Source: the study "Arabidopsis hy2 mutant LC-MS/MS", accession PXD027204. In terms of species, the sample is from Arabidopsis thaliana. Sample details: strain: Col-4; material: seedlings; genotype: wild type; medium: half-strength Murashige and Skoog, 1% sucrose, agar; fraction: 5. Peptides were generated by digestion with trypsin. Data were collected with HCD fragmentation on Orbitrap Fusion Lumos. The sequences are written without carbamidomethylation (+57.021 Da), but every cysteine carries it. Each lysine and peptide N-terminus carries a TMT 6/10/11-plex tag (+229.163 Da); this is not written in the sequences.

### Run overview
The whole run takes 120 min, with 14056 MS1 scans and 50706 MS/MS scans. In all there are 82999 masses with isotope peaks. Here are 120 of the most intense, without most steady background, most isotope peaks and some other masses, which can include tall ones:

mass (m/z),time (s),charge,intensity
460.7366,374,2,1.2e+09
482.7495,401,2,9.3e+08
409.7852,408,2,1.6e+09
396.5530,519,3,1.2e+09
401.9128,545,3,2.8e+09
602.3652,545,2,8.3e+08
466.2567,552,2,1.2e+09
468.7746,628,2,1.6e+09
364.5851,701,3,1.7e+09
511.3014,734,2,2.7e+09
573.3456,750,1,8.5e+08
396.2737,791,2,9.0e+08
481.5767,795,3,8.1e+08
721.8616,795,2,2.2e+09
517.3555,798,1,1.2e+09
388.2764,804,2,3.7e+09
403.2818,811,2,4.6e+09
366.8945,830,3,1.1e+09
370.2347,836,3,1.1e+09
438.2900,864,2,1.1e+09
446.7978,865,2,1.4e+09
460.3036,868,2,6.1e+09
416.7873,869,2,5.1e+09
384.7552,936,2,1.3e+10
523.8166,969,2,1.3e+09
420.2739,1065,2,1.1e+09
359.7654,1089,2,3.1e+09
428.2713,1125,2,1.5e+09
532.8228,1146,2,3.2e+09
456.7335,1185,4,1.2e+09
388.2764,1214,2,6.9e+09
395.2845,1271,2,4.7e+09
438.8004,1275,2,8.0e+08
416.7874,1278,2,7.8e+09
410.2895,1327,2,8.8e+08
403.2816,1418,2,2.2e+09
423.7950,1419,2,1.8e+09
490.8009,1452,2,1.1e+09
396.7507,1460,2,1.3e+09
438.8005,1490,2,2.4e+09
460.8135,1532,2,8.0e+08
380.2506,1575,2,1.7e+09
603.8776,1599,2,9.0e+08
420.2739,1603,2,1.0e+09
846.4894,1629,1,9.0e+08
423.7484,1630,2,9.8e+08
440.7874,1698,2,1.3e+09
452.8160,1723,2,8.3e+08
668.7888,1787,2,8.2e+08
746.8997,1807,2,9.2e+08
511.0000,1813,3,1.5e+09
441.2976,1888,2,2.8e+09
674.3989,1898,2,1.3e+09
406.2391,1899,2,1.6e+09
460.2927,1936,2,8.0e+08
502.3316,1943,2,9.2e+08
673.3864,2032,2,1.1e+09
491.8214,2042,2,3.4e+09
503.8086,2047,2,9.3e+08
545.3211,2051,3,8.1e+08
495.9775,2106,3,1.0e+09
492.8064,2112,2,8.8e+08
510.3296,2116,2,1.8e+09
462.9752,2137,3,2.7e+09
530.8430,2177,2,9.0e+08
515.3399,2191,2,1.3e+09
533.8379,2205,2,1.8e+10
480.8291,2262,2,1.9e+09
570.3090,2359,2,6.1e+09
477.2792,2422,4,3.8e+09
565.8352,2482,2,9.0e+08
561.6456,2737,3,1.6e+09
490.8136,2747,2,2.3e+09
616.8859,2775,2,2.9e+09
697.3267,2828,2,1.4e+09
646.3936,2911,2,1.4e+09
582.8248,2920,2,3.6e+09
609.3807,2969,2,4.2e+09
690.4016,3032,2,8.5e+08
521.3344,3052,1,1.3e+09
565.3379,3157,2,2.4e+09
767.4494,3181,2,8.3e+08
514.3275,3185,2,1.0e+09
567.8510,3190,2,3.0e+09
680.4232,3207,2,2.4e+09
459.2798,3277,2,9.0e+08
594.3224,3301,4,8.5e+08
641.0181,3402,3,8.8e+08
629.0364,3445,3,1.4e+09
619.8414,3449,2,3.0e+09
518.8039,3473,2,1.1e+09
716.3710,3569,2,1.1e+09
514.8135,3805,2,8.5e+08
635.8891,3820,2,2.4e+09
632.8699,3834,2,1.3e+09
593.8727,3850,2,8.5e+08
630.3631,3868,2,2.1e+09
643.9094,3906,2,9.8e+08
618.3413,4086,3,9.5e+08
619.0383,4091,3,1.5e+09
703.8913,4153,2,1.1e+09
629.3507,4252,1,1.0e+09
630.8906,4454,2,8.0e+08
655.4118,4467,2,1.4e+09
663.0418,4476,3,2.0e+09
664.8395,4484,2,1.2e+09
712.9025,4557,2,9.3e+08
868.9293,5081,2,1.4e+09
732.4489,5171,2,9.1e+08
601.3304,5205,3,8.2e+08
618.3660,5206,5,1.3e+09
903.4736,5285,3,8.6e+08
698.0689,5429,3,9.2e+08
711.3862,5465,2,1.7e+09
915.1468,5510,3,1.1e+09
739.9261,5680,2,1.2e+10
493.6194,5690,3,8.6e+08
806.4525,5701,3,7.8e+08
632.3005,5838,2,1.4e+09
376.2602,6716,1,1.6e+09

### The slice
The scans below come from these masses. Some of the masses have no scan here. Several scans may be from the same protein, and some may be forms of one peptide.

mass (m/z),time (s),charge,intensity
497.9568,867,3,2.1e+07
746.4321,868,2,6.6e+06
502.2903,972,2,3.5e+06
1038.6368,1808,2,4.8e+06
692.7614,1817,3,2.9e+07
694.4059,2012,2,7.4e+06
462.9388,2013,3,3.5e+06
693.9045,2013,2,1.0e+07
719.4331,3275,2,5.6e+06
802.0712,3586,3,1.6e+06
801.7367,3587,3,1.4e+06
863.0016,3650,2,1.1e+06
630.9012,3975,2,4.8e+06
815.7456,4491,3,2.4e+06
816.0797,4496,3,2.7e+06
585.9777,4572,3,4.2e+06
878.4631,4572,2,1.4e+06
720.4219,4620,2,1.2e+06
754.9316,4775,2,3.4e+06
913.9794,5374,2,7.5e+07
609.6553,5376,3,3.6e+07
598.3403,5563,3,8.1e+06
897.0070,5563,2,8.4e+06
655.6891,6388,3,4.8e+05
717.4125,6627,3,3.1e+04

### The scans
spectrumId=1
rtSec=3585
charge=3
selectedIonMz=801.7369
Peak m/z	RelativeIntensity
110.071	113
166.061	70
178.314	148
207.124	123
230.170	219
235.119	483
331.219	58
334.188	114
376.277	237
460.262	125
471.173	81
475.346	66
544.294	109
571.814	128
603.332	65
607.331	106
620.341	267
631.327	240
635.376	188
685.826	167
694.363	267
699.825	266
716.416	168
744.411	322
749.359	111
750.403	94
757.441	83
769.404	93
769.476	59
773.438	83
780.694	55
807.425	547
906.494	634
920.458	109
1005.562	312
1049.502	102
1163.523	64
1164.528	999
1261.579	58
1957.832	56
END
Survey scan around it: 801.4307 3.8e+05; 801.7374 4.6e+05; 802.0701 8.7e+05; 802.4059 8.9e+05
Best hit: TEFSPEEDPHVVGDCVK [0.99]
Protein: Rho GTPase-activating protein 6 (ROPGAP6, Q9FMP8)
Peak labels: y1 at 376.277 | y2 at 475.346 | y3 at 635.376 | y4 at 750.403 | y5 at 807.425 | y6 at 906.494 | y7 at 1005.562 | y8++ at 571.814 | y9++ at 620.341 | b1 at 331.219 | b2 at 460.262 | b3 at 607.331 | b4 at 694.363 | b6 at 920.458 | b7 at 1049.502 | b8 at 1164.528 | b9 at 1261.579 | b10++ at 699.825 | b11++ at 749.359 | PH-CO internal at 207.124 | PH internal at 235.119 | PHV internal at 334.188 | PEED internal at 471.173 | imm. H at 110.071 | cleaved tag at 230.170

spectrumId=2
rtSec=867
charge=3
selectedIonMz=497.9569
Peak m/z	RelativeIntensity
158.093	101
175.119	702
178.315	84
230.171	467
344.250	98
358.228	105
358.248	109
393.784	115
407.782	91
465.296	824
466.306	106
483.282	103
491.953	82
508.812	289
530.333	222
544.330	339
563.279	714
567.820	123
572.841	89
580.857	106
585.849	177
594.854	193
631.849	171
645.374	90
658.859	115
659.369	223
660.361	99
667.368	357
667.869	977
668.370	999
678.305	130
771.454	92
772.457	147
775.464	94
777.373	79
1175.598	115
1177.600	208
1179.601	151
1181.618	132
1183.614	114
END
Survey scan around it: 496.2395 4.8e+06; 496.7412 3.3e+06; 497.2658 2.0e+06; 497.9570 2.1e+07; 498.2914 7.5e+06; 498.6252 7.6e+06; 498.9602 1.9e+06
Best hit: QKVDSATER [0.99]
Protein: Protein BTR1 (BTR1, Q9LZ82)
Peak labels: y1 at 175.119 | y5 at 563.279 | y6 at 678.305 | y7 at 777.373 | y8++ at 567.820 | b1 at 358.228 | b2++ at 358.248 | b3++ at 407.782 | b4++ at 465.296 | b5++ at 508.812 | b6++ at 544.330 | b7++ at 594.854 | y1-NH3 at 158.093 | b7-H2O++ at 585.849 | p-H2O+++ at 491.953 | cleaved tag at 230.171

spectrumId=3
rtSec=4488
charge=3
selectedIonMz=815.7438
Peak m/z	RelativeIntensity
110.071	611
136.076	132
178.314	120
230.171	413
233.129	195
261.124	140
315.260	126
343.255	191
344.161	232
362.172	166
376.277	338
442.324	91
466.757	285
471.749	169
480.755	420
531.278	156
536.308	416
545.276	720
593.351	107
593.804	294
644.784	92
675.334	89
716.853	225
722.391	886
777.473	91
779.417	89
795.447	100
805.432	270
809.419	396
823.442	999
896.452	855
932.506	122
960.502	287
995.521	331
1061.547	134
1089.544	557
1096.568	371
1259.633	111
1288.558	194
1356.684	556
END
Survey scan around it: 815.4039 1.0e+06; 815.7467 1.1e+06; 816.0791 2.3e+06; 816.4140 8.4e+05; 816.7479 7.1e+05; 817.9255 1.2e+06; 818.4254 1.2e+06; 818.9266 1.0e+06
Best hit: LSYETHEPYTVSSWCK [0.99]
Protein: HSR201-like protein (dl3740c, O23392)
Peak labels: y1 at 376.277 | y2 at 536.308 | y4 at 809.419 | y5 at 896.452 | y6 at 995.521 | y7 at 1096.568 | y8 at 1259.633 | y9 at 1356.684 | b1 at 343.255 | b3 at 593.351 | b4 at 722.391 | b5 at 823.442 | b6 at 960.502 | b6++ at 480.755 | b7 at 1089.544 | b7++ at 545.276 | b8++ at 593.804 | b9++ at 675.334 | b5-H2O at 805.432 | b6-H2O++ at 471.749 | b10-H2O++ at 716.853 | a1 at 315.260 | a5 at 795.447 | a6 at 932.506 | a7 at 1061.547 | PY-CO internal at 233.129 | PY internal at 261.124 | PYT-H2O internal at 344.161 | PYT internal at 362.172 | imm. H at 110.071 | imm. Y at 136.076 | cleaved tag at 230.171

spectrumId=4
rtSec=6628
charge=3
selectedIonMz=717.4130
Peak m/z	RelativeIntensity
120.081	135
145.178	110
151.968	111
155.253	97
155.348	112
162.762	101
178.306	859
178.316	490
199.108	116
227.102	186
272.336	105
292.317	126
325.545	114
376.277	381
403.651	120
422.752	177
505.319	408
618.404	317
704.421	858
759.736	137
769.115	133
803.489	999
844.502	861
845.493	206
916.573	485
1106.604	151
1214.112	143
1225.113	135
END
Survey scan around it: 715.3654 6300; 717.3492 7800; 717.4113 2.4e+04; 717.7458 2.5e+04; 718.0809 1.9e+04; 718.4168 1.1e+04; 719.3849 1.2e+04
Best hit: LVFDVIQFDPELEK [0.98]
Protein: Structural maintenance of chromosomes protein 1 (SMC1, Q6Q1P4)
Peak labels: y1 at 376.277 | y2 at 505.319 | y3 at 618.404 | y5 at 844.502 | y5++ at 422.752 | y7 at 1106.604 | b4 at 704.421 | b5 at 803.489 | b6 at 916.573 | PE-CO internal at 199.108 | PE internal at 227.102 | imm. F at 120.081

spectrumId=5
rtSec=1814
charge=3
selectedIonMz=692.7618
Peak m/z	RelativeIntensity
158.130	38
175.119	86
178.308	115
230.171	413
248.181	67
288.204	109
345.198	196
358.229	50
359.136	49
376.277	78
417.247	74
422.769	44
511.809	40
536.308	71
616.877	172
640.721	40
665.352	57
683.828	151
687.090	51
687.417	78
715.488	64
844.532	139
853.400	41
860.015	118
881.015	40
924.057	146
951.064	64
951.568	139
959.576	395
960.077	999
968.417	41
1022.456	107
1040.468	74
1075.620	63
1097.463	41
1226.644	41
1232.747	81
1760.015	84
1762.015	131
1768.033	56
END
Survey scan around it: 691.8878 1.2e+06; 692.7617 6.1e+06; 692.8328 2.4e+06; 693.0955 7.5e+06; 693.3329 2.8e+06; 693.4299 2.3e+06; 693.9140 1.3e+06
Best hit: QKEPLKECK [0.99]
Protein: 2-methyl-6-phytyl-1,4-hydroquinone methyltransferase, chloroplastic (VTE3, Q9LY74)
Peak labels: y1 at 376.277 | y2 at 536.308 | y3 at 665.352 | y4++ at 511.809 | y6 at 1232.747 | y6++ at 616.877 | b1 at 358.229 | b2 at 715.488 | b3 at 844.532 | b3++ at 422.769 | p-NH3+++ at 687.090 | cleaved tag at 230.171

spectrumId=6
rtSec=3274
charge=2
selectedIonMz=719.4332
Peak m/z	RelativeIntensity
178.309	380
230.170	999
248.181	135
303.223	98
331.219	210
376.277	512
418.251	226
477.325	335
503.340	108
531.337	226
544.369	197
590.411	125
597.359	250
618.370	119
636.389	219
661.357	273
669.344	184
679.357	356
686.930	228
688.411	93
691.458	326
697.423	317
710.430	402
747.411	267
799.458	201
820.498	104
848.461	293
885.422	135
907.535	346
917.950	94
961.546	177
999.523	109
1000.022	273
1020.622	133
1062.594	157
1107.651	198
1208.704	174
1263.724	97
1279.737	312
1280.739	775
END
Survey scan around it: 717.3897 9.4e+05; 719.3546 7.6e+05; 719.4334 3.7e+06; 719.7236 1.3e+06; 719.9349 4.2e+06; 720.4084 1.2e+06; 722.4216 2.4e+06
Best hit: TSLSETLTK [0.99]
Protein: HSR201-like protein (dl3740c, O23392)
Peak labels: y1 at 376.277 | y2 at 477.325 | y3 at 590.411 | y4 at 691.458 | y5 at 820.498 | y6 at 907.535 | y7 at 1020.622 | y8 at 1107.651 | b1 at 331.219 | b2 at 418.251 | b3 at 531.337 | b4 at 618.370 | b5 at 747.411 | b6 at 848.461 | b7 at 961.546 | b8 at 1062.594 | a1 at 303.223 | a3 at 503.340 | p-H2O++ at 710.430 | cleaved tag at 230.170

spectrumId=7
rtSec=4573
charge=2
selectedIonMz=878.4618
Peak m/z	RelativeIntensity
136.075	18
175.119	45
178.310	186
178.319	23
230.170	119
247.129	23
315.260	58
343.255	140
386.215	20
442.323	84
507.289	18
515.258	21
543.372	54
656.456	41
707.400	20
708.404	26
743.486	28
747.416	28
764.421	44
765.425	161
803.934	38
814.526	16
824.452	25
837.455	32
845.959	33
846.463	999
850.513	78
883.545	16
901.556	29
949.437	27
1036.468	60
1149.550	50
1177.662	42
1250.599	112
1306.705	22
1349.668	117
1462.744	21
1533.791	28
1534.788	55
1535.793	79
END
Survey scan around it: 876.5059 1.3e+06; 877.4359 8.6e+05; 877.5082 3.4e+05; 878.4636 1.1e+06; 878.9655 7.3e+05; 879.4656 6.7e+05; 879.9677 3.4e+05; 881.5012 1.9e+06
Best hit: LVTLSGTFEEQM[+15.9949]R [0.99]
Protein: Protein BTR1 (BTR1, Q9LZ82)
Peak labels: y1 at 175.119 | b1 at 343.255 | b2 at 442.323 | b3 at 543.372 | b4 at 656.456 | b5 at 743.486 | b7 at 901.556 | b9 at 1177.662 | b10 at 1306.705 | y3-CH4SO at 386.215 | y4-CH4SO at 515.258 | y8-CH4SO at 949.437 | y9-CH4SO at 1036.468 | y10-CH4SO at 1149.550 | y11-CH4SO at 1250.599 | y12-CH4SO at 1349.668 | b7-H2O at 883.545 | a1 at 315.260 | p-CH4SO++ at 846.463 | cleaved tag at 230.170

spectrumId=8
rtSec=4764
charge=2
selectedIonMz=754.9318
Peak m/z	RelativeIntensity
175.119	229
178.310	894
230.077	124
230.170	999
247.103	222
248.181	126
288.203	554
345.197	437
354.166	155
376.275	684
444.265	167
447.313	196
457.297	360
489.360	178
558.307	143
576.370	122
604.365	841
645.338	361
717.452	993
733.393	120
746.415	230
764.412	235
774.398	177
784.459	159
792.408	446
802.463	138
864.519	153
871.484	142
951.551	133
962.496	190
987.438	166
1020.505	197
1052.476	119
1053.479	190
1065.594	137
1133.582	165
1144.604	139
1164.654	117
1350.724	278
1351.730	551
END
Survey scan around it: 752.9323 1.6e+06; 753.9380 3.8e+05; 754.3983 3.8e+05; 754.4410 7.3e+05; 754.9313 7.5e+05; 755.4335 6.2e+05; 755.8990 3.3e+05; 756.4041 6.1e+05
Best hit: DVNSFPMLK [0.99]
Protein: Exportin-2 (CAS, Q9ZPY7)
Peak labels: y1 at 376.275 | y2 at 489.360 | y4 at 717.452 | y5 at 864.519 | y6 at 951.551 | y7 at 1065.594 | y8 at 1164.654 | b1 at 345.197 | b2 at 444.265 | b3 at 558.307 | b4 at 645.338 | b5 at 792.408 | b7 at 1020.505 | b8 at 1133.582 | b5-H2O at 774.398 | a5 at 764.412 | p-NH3++ at 746.415 | cleaved tag at 230.170

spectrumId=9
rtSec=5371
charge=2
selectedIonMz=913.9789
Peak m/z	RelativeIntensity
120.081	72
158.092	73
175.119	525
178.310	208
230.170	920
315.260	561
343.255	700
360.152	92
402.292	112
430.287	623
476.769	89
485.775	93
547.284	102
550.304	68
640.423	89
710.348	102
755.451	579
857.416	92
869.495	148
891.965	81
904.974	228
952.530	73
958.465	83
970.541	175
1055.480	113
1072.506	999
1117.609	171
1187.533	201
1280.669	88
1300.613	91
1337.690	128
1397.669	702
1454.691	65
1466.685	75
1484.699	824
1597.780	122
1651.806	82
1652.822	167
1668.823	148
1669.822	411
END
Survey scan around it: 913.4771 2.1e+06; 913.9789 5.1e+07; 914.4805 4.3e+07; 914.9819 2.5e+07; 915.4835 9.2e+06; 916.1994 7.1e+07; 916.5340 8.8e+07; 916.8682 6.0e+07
Best hit: ISPLDNTFYGLSDR [0.99]
Protein: Protein BTR1 (BTR1, Q9LZ82)
Peak labels: y1 at 175.119 | y5 at 547.284 | y6 at 710.348 | y7 at 857.416 | y8 at 958.465 | y9 at 1072.506 | y10 at 1187.533 | y11 at 1300.613 | y12 at 1397.669 | y13 at 1484.699 | b1 at 343.255 | b2 at 430.287 | b4 at 640.423 | b5 at 755.451 | b6 at 869.495 | b7 at 970.541 | b8 at 1117.609 | b9 at 1280.669 | b10 at 1337.690 | y1-NH3 at 158.092 | y3-NH3 at 360.152 | y9-NH3 at 1055.480 | y13-H2O at 1466.685 | b7-H2O at 952.530 | a1 at 315.260 | a2 at 402.292 | p-H2O++ at 904.974 | imm. F at 120.081 | cleaved tag at 230.170

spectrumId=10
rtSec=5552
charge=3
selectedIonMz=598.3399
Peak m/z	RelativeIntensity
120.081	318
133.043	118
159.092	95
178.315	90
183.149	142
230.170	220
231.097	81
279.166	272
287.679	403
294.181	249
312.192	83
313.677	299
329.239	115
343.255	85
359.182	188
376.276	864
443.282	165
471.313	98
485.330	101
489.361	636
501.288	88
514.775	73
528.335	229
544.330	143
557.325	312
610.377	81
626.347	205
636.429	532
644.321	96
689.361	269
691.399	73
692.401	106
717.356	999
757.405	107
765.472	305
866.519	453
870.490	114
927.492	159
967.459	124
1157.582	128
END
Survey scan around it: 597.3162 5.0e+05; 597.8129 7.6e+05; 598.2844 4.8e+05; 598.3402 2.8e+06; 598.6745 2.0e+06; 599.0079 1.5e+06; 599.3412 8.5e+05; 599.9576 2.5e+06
Best hit: VNNCPLTEFLK [0.99]
Protein: HSR201-like protein (dl3740c, O23392)
Peak labels: y1 at 376.276 | y2 at 489.361 | y3 at 636.429 | y4 at 765.472 | y5 at 866.519 | b1 at 329.239 | b2 at 443.282 | b3 at 557.325 | b4 at 717.356 | b6 at 927.492 | b8 at 1157.582 | a4 at 689.361 | TE internal at 231.097 | PLT-H2O internal at 294.181 | PLT internal at 312.192 | imm. F at 120.081 | imm. C(cam) at 133.043 | cleaved tag at 230.170

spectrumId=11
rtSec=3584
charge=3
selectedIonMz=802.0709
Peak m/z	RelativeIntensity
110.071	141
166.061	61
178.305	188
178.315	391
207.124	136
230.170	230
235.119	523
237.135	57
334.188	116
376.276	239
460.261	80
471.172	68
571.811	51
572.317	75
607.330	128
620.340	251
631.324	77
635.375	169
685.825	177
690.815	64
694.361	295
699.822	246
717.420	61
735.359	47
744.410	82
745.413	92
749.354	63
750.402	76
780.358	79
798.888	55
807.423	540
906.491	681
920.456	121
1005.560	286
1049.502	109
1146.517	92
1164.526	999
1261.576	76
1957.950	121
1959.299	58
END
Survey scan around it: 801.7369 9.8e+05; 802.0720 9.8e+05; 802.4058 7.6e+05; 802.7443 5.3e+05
Best hit: TEFSPEEDPHVVGDCVK via the M+1 peak [0.99]
Protein: Rho GTPase-activating protein 6 (ROPGAP6, Q9FMP8)
Peak labels: y1 at 376.276 | y3 at 635.375 | y4 at 750.402 | y5 at 807.423 | y6 at 906.491 | y7 at 1005.560 | y8++ at 571.811 | y9++ at 620.340 | b2 at 460.261 | b3 at 607.330 | b4 at 694.361 | b6 at 920.456 | b7 at 1049.502 | b8 at 1164.526 | b9 at 1261.576 | b10++ at 699.822 | b11++ at 749.354 | b12++ at 798.888 | b8-H2O at 1146.517 | b10-H2O++ at 690.815 | PH-CO internal at 207.124 | PH internal at 235.119 | HV internal at 237.135 | PHV internal at 334.188 | PEED internal at 471.172 | imm. H at 110.071 | cleaved tag at 230.170 | y8++ isotope at 572.317

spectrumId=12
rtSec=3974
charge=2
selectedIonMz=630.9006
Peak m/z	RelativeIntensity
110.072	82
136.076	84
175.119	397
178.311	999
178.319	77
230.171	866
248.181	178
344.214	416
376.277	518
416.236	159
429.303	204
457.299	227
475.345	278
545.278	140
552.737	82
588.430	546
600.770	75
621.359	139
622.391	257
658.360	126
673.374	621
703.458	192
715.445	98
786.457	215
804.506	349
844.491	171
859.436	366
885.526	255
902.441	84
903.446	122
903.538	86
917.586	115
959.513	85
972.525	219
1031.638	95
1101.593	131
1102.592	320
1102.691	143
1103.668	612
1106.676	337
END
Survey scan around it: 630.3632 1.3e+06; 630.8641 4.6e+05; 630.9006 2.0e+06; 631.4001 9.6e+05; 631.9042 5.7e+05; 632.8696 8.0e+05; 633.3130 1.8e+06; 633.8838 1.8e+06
Best hit: NITDLVK [0.99]
Protein: DDB1- and CUL4-associated factor homolog 1 (DCAF1, Q9M086)
Peak labels: y1 at 376.277 | y2 at 475.345 | y3 at 588.430 | y4 at 703.458 | y5 at 804.506 | y6 at 917.586 | b1 at 344.214 | b2 at 457.299 | b4 at 673.374 | b5 at 786.457 | b6 at 885.526 | a2 at 429.303 | p-NH3++ at 622.391 | cleaved tag at 230.171
Further peaks fit a co-eluting peptide: ADEISNIIR/2 at m/z 630.36, with y1 at 175.119 | b2 at 416.236 | b3 at 545.278 | b4 at 658.360 | y6 at 715.445 | y7 at 844.491 | b6 at 859.436 | y8 at 959.513 | b7 at 972.525

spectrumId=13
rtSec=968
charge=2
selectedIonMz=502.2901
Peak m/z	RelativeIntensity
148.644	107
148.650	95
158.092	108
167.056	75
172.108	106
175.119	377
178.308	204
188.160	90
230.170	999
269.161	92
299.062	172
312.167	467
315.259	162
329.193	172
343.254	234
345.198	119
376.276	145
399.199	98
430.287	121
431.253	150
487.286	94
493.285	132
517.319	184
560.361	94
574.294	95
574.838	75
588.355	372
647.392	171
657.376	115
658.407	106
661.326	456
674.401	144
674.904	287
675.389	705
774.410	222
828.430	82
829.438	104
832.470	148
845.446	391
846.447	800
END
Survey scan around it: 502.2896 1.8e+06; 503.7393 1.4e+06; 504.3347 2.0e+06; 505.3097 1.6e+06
Best hit: LSSASPGR [0.90]
Protein: Exportin-2 (CAS, Q9ZPY7)
Peak labels: y1 at 175.119 | y3 at 329.193 | y6 at 574.294 | y7 at 661.326 | b1 at 343.254 | b2 at 430.287 | b3 at 517.319 | b4 at 588.355 | b5 at 675.389 | y1-NH3 at 158.092 | y3-NH3 at 312.167 | y4-NH3 at 399.199 | b5-H2O at 657.376 | a1 at 315.259 | a4 at 560.361 | a5 at 647.392 | p-H2O++ at 493.285 | cleaved tag at 230.170

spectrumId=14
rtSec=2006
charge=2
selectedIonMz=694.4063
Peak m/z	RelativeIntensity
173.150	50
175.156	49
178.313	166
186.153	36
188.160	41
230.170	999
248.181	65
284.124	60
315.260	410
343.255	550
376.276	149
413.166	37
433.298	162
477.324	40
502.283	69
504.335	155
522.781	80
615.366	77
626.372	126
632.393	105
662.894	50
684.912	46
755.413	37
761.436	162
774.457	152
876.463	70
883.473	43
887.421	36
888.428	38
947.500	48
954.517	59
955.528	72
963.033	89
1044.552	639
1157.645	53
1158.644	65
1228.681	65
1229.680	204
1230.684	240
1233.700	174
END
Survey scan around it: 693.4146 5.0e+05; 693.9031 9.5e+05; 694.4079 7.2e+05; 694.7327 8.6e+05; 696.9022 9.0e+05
Best hit: LPADEQAGK via the M+1 peak [0.99]
Protein: HSR201-like protein (dl3740c, O23392)
Peak labels: y1 at 376.276 | y2 at 433.298 | y3 at 504.335 | y4 at 632.393 | y5 at 761.436 | y6 at 876.463 | y7 at 947.500 | y8 at 1044.552 | y8++ at 522.781 | b1 at 343.255 | b4 at 626.372 | b5 at 755.413 | b6 at 883.473 | b7 at 954.517 | y4-NH3 at 615.366 | a1 at 315.260 | PAD internal at 284.124 | PADE internal at 413.166 | cleaved tag at 230.170 | b7 isotope at 955.528

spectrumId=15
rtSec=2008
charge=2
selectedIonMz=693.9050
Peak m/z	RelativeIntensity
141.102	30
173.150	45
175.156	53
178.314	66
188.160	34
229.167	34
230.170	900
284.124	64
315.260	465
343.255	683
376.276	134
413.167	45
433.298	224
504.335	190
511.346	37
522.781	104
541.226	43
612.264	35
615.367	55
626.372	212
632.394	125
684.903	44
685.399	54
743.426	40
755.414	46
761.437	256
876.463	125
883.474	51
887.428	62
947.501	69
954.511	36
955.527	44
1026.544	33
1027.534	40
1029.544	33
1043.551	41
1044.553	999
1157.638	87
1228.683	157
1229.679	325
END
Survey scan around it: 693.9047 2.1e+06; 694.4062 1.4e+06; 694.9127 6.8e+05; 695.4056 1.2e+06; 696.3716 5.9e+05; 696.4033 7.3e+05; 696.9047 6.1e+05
Best hit: LPADEQAGK [0.99]
Protein: HSR201-like protein (dl3740c, O23392)
Peak labels: y1 at 376.276 | y2 at 433.298 | y3 at 504.335 | y4 at 632.394 | y5 at 761.437 | y6 at 876.463 | y7 at 947.501 | y8 at 1044.553 | y8++ at 522.781 | b1 at 343.255 | b3 at 511.346 | b4 at 626.372 | b5 at 755.414 | b6 at 883.474 | b7 at 954.511 | y4-NH3 at 615.367 | y5-H2O at 743.426 | y8-H2O at 1026.544 | y8-NH3 at 1027.534 | a1 at 315.260 | p-H2O++ at 684.903 | PAD internal at 284.124 | PADE internal at 413.167 | PADEQ internal at 541.226 | PADEQA internal at 612.264 | cleaved tag at 230.170 | p-H2O++ isotope at 685.399

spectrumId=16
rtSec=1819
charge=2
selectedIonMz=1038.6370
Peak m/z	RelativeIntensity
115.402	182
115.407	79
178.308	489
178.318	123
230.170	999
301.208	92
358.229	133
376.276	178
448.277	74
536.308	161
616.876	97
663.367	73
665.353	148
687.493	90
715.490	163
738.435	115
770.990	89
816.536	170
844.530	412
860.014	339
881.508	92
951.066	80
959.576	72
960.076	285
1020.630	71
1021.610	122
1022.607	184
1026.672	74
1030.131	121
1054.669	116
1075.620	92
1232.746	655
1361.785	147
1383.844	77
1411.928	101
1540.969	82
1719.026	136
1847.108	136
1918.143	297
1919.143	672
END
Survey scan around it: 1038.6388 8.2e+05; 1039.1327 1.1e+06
The same neutral mass as scan 5, in a different charge state and at about the same time. Recurring here: scan 5's b1, b2, b3, y1, y2, y3, y6 and y6++.
Best hit: QKEPLKECK [0.99]
Protein: 2-methyl-6-phytyl-1,4-hydroquinone methyltransferase, chloroplastic (VTE3, Q9LY74)
Peak labels: y1 at 376.276 | y2 at 536.308 | y3 at 665.353 | y4 at 1022.607 | y6 at 1232.746 | y6++ at 616.876 | y7 at 1361.785 | b1 at 358.229 | b2 at 715.490 | b3 at 844.530 | b5 at 1054.669 | b6 at 1411.928 | b7 at 1540.969 | b7++ at 770.990 | a2 at 687.493 | a3 at 816.536 | a5 at 1026.672 | p-NH3++ at 1030.131 | cleaved tag at 230.170

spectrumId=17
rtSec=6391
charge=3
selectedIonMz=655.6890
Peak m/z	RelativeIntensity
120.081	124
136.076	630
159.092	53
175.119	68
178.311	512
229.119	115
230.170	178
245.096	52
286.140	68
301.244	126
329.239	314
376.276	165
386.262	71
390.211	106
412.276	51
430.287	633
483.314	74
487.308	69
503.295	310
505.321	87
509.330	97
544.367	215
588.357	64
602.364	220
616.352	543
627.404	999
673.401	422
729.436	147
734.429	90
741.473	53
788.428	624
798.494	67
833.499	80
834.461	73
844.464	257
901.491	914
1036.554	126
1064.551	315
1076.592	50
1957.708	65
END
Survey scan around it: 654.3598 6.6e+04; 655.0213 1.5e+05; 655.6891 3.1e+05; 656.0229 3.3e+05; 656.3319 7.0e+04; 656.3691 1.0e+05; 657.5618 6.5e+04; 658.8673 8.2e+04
Best hit: SLGEIDGYLDAVINTR [0.99]
Protein: Cytochrome P450 86A2 (CYP86A2, O23066)
Peak labels: y1 at 175.119 | y3 at 390.211 | y4 at 503.295 | y5 at 602.364 | y6 at 673.401 | y7 at 788.428 | b2 at 430.287 | b3 at 487.308 | b4 at 616.352 | b5 at 729.436 | b6 at 844.464 | b7 at 901.491 | b8 at 1064.551 | b2-H2O at 412.276 | a4 at 588.357 | a8 at 1036.554 | ID internal at 229.119 | IDG internal at 286.140 | imm. Y at 136.076 | cleaved tag at 230.170

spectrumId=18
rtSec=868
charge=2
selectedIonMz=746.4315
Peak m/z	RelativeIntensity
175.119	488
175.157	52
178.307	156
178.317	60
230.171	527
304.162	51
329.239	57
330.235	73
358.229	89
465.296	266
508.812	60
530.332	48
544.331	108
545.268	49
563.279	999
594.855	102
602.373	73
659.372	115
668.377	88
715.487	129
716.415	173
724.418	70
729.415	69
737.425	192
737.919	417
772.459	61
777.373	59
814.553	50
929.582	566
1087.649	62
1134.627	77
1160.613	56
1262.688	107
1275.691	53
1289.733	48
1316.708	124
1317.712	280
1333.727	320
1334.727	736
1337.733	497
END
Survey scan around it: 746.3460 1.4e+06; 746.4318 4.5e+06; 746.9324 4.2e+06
The same neutral mass as scan 2, at another charge and at about the same time. The peaks in common include scan 2's b1, b4++, b5++, b6++, b7++, y1, y5 and y7.
Best hit: QKVDSATER [0.99]
Protein: Protein BTR1 (BTR1, Q9LZ82)
Peak labels: y1 at 175.119 | y2 at 304.162 | y5 at 563.279 | y7 at 777.373 | y8 at 1134.627 | b1 at 358.229 | b2 at 715.487 | b3 at 814.553 | b4 at 929.582 | b4++ at 465.296 | b5++ at 508.812 | b6 at 1087.649 | b6++ at 544.331 | b7++ at 594.855 | b8++ at 659.372 | y5-H2O at 545.268 | a1 at 330.235 | p-H2O++ at 737.425 | p-NH3++ at 737.919 | cleaved tag at 230.171

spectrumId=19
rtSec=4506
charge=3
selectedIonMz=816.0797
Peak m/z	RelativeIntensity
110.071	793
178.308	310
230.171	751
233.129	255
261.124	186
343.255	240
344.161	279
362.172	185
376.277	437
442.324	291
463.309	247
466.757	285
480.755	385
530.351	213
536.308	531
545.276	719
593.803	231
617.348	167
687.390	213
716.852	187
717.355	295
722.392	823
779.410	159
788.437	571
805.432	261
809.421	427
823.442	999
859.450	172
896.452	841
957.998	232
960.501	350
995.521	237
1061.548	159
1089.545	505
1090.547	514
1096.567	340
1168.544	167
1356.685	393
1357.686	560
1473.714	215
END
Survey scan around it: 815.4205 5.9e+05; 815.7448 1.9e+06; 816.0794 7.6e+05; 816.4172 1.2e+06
Best hit: LSYETHEPYTVSSWCK via the M+1 peak [0.99]
Protein: HSR201-like protein (dl3740c, O23392)
Peak labels: y1 at 376.277 | y2 at 536.308 | y4 at 809.421 | y5 at 896.452 | y6 at 995.521 | y7 at 1096.567 | y9 at 1356.685 | b1 at 343.255 | b4 at 722.392 | b5 at 823.442 | b6 at 960.501 | b6++ at 480.755 | b7 at 1089.545 | b7++ at 545.276 | b8++ at 593.803 | b5-H2O at 805.432 | b10-H2O++ at 716.852 | a7 at 1061.548 | PY-CO internal at 233.129 | PY internal at 261.124 | PYT-H2O internal at 344.161 | PYT internal at 362.172 | imm. H at 110.071 | cleaved tag at 230.171 | b10-H2O++ isotope at 717.355 | b7 isotope at 1090.547 | y9 isotope at 1357.686

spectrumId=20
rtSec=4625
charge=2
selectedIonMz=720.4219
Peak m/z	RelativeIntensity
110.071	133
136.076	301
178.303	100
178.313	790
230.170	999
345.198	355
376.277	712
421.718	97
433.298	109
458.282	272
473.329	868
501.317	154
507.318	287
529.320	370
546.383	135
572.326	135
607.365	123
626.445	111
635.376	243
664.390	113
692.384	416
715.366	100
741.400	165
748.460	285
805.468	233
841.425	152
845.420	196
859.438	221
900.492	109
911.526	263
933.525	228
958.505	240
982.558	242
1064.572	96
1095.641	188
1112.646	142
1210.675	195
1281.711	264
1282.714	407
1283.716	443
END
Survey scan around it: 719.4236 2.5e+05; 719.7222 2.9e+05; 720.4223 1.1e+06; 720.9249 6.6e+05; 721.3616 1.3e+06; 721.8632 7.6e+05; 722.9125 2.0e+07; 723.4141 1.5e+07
Best hit: DLAYLQMK [0.99]
Protein: Cytochrome P450 86A2 (CYP86A2, O23066) (or a close relative)
Peak labels: y1 at 376.277 | y2 at 507.318 | y3 at 635.376 | y4 at 748.460 | y5 at 911.526 | y6 at 982.558 | y7 at 1095.641 | b1 at 345.198 | b2 at 458.282 | b3 at 529.320 | b4 at 692.384 | b5 at 805.468 | b6 at 933.525 | b7 at 1064.572 | a4 at 664.390 | imm. Y at 136.076 | cleaved tag at 230.170

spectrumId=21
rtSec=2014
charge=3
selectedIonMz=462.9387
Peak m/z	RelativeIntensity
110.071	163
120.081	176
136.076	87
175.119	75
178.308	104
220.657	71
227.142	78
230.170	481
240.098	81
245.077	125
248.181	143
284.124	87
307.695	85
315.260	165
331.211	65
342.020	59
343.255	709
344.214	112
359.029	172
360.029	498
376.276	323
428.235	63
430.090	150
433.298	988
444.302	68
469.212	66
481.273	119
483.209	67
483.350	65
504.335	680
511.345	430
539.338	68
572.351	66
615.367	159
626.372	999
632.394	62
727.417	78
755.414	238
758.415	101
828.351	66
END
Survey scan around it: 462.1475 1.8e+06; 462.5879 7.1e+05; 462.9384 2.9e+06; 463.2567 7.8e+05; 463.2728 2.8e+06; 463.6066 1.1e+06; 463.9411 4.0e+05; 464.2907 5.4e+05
The same neutral mass as scan 15, in a different charge state and at about the same time. Shared peaks include scan 15's b1, b3, b4, b5, y1, y2, y3 and y4.
Best hit: LPADEQAGK [0.99]
Protein: HSR201-like protein (dl3740c, O23392)
Peak labels: y1 at 376.276 | y2 at 433.298 | y3 at 504.335 | y4 at 632.394 | b1 at 343.255 | b3 at 511.345 | b4 at 626.372 | b5 at 755.414 | y4-NH3 at 615.367 | a1 at 315.260 | a3 at 483.350 | a5 at 727.417 | DE internal at 245.077 | PAD internal at 284.124 | cleaved tag at 230.170

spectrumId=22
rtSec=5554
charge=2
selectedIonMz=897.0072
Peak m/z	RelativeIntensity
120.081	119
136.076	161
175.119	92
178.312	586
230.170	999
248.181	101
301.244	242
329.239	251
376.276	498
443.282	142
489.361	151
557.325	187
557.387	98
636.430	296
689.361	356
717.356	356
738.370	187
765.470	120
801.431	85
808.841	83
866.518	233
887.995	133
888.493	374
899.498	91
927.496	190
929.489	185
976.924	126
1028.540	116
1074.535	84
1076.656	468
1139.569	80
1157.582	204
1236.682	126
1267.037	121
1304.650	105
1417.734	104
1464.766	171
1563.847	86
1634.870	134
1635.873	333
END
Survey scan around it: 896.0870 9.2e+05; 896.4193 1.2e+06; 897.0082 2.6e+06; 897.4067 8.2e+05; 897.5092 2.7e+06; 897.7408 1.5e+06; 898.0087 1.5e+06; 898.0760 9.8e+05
The same neutral mass as scan 10, at another charge and at about the same time. Recurring here: scan 10's b4, b6, b8, y1, y2, y3, y4 and y5.
Best hit: VNNCPLTEFLK [0.99]
Protein: HSR201-like protein (dl3740c, O23392)
Peak labels: y1 at 376.276 | y2 at 489.361 | y3 at 636.430 | y4 at 765.470 | y5 at 866.518 | y7 at 1076.656 | y8 at 1236.682 | y10 at 1464.766 | b1 at 329.239 | b2 at 443.282 | b3 at 557.325 | b4 at 717.356 | b6 at 927.496 | b7 at 1028.540 | b8 at 1157.582 | b9 at 1304.650 | b10 at 1417.734 | b8-H2O at 1139.569 | a1 at 301.244 | a4 at 689.361 | a6 at 899.498 | p-H2O++ at 887.995 | p-NH3++ at 888.493 | imm. F at 120.081 | cleaved tag at 230.170

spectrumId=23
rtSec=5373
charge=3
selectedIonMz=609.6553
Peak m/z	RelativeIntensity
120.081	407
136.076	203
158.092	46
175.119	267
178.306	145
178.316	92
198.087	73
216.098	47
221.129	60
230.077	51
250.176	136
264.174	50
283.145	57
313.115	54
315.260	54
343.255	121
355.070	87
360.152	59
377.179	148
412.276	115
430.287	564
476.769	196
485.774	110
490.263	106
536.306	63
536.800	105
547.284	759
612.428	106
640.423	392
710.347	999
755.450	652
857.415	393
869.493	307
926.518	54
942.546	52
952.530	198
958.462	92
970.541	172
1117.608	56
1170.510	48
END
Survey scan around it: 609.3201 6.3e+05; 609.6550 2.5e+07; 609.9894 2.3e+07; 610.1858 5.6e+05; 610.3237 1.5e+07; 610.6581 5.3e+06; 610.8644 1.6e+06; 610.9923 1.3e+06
The same neutral mass as scan 9, in a different charge state and at about the same time. Shared peaks include scan 9's b6, b7, b8, y1, y5, y6, y7 and y8.
Best hit: ISPLDNTFYGLSDR [0.99]
Protein: Protein BTR1 (BTR1, Q9LZ82)
Peak labels: y1 at 175.119 | y3 at 377.179 | y4 at 490.263 | y5 at 547.284 | y6 at 710.347 | y7 at 857.415 | y8 at 958.462 | b1 at 343.255 | b2 at 430.287 | b4 at 640.423 | b5 at 755.450 | b6 at 869.493 | b7 at 970.541 | b8 at 1117.608 | y1-NH3 at 158.092 | y3-NH3 at 360.152 | y10-NH3 at 1170.510 | b2-H2O at 412.276 | b7-H2O at 952.530 | a1 at 315.260 | a4 at 612.428 | a7 at 942.546 | NT-H2O internal at 198.087 | NT internal at 216.098 | DN internal at 230.077 | imm. F at 120.081 | imm. Y at 136.076

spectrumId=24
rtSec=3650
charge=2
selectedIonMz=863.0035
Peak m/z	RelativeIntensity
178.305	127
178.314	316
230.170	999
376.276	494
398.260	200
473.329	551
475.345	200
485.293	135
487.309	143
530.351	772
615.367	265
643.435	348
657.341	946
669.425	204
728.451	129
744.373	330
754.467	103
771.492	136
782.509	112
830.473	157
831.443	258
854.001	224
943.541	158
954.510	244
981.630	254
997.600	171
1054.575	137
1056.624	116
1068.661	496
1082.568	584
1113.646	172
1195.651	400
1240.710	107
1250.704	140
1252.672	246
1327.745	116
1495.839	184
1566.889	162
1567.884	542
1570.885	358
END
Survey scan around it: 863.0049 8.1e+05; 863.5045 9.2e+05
Best hit: PASGDSPLQLGPK [0.99]
Protein: 2-methyl-6-phytyl-1,4-hydroquinone methyltransferase, chloroplastic (VTE3, Q9LY74)
Peak labels: y1 at 376.276 | y2 at 473.329 | y3 at 530.351 | y4 at 643.435 | y5 at 771.492 | y7 at 981.630 | y8 at 1068.661 | y10 at 1240.710 | y11 at 1327.745 | b2 at 398.260 | b3 at 485.293 | b5 at 657.341 | b6 at 744.373 | b8 at 954.510 | b9 at 1082.568 | b10 at 1195.651 | b11 at 1252.672 | y5-NH3 at 754.467 | a9 at 1054.575 | p-H2O++ at 854.001 | cleaved tag at 230.170

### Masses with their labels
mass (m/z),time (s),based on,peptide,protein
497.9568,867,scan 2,QKVDSATER,BTR1
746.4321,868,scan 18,QKVDSATER,BTR1
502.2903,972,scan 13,LSSASPGR,CAS
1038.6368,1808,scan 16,QKEPLKECK,VTE3
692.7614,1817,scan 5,QKEPLKECK,VTE3
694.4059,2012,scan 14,LPADEQAGK via the M+1 peak,HSR201-like protein (O23392)
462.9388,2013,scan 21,LPADEQAGK,HSR201-like protein (O23392)
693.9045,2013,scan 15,LPADEQAGK,HSR201-like protein (O23392)
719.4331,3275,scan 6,TSLSETLTK,HSR201-like protein (O23392)
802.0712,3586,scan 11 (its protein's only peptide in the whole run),TEFSPEEDPHVVGDCVK via the M+1 peak,ROPGAP6 (rests on one peptide)
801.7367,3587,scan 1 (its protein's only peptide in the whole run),TEFSPEEDPHVVGDCVK,ROPGAP6 (rests on one peptide)
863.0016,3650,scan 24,PASGDSPLQLGPK,VTE3
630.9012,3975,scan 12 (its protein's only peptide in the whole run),NITDLVK,DCAF1 (rests on one peptide)
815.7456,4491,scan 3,LSYETHEPYTVSSWCK,HSR201-like protein (O23392)
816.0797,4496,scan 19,LSYETHEPYTVSSWCK via the M+1 peak,HSR201-like protein (O23392)
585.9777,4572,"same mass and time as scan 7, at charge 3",LVTLSGTFEEQM[+15.9949]R,BTR1
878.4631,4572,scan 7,LVTLSGTFEEQM[+15.9949]R,BTR1
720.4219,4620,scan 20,DLAYLQMK,CYP86A2 (or a close relative)
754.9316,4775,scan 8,DVNSFPMLK,CAS
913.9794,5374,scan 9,ISPLDNTFYGLSDR,BTR1
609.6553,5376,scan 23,ISPLDNTFYGLSDR,BTR1
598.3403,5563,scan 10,VNNCPLTEFLK,HSR201-like protein (O23392)
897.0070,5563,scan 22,VNNCPLTEFLK,HSR201-like protein (O23392)
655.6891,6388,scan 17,SLGEIDGYLDAVINTR,CYP86A2
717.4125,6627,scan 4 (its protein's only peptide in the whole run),LVFDVIQFDPELEK,SMC1 (rests on one peptide)

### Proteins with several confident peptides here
- Scans 2, 7, 9, 18 and 23: 3 peptides of Protein BTR1 (BTR1, Q9LZ82). These scans cover residues 156-182 and 302-310 of its 313 residues.
- Scans 3, 6, 10, 14, 15, 19, 21 and 22: 4 peptides of HSR201-like protein (dl3740c, O23392). These scans cover residues 66-74, 101-111, 208-216 and 360-375 of its 446 residues.
- Scans 5, 16 and 24: 2 peptides of 2-methyl-6-phytyl-1,4-hydroquinone methyltransferase, chloroplastic (VTE3, Q9LY74). These scans cover residues 152-160 and 278-290 of its 338 residues.
- Scans 8 and 13: 2 peptides of Exportin-2 (CAS, Q9ZPY7). These scans cover residues 477-485 and 936-943 of its 972 residues.
- Scans 17 and 20: 2 peptides of Cytochrome P450 86A2 (CYP86A2, O23066). These scans cover residues 247-262 and 463-470 of its 553 residues. 1 of the peptides could also come from a close relative.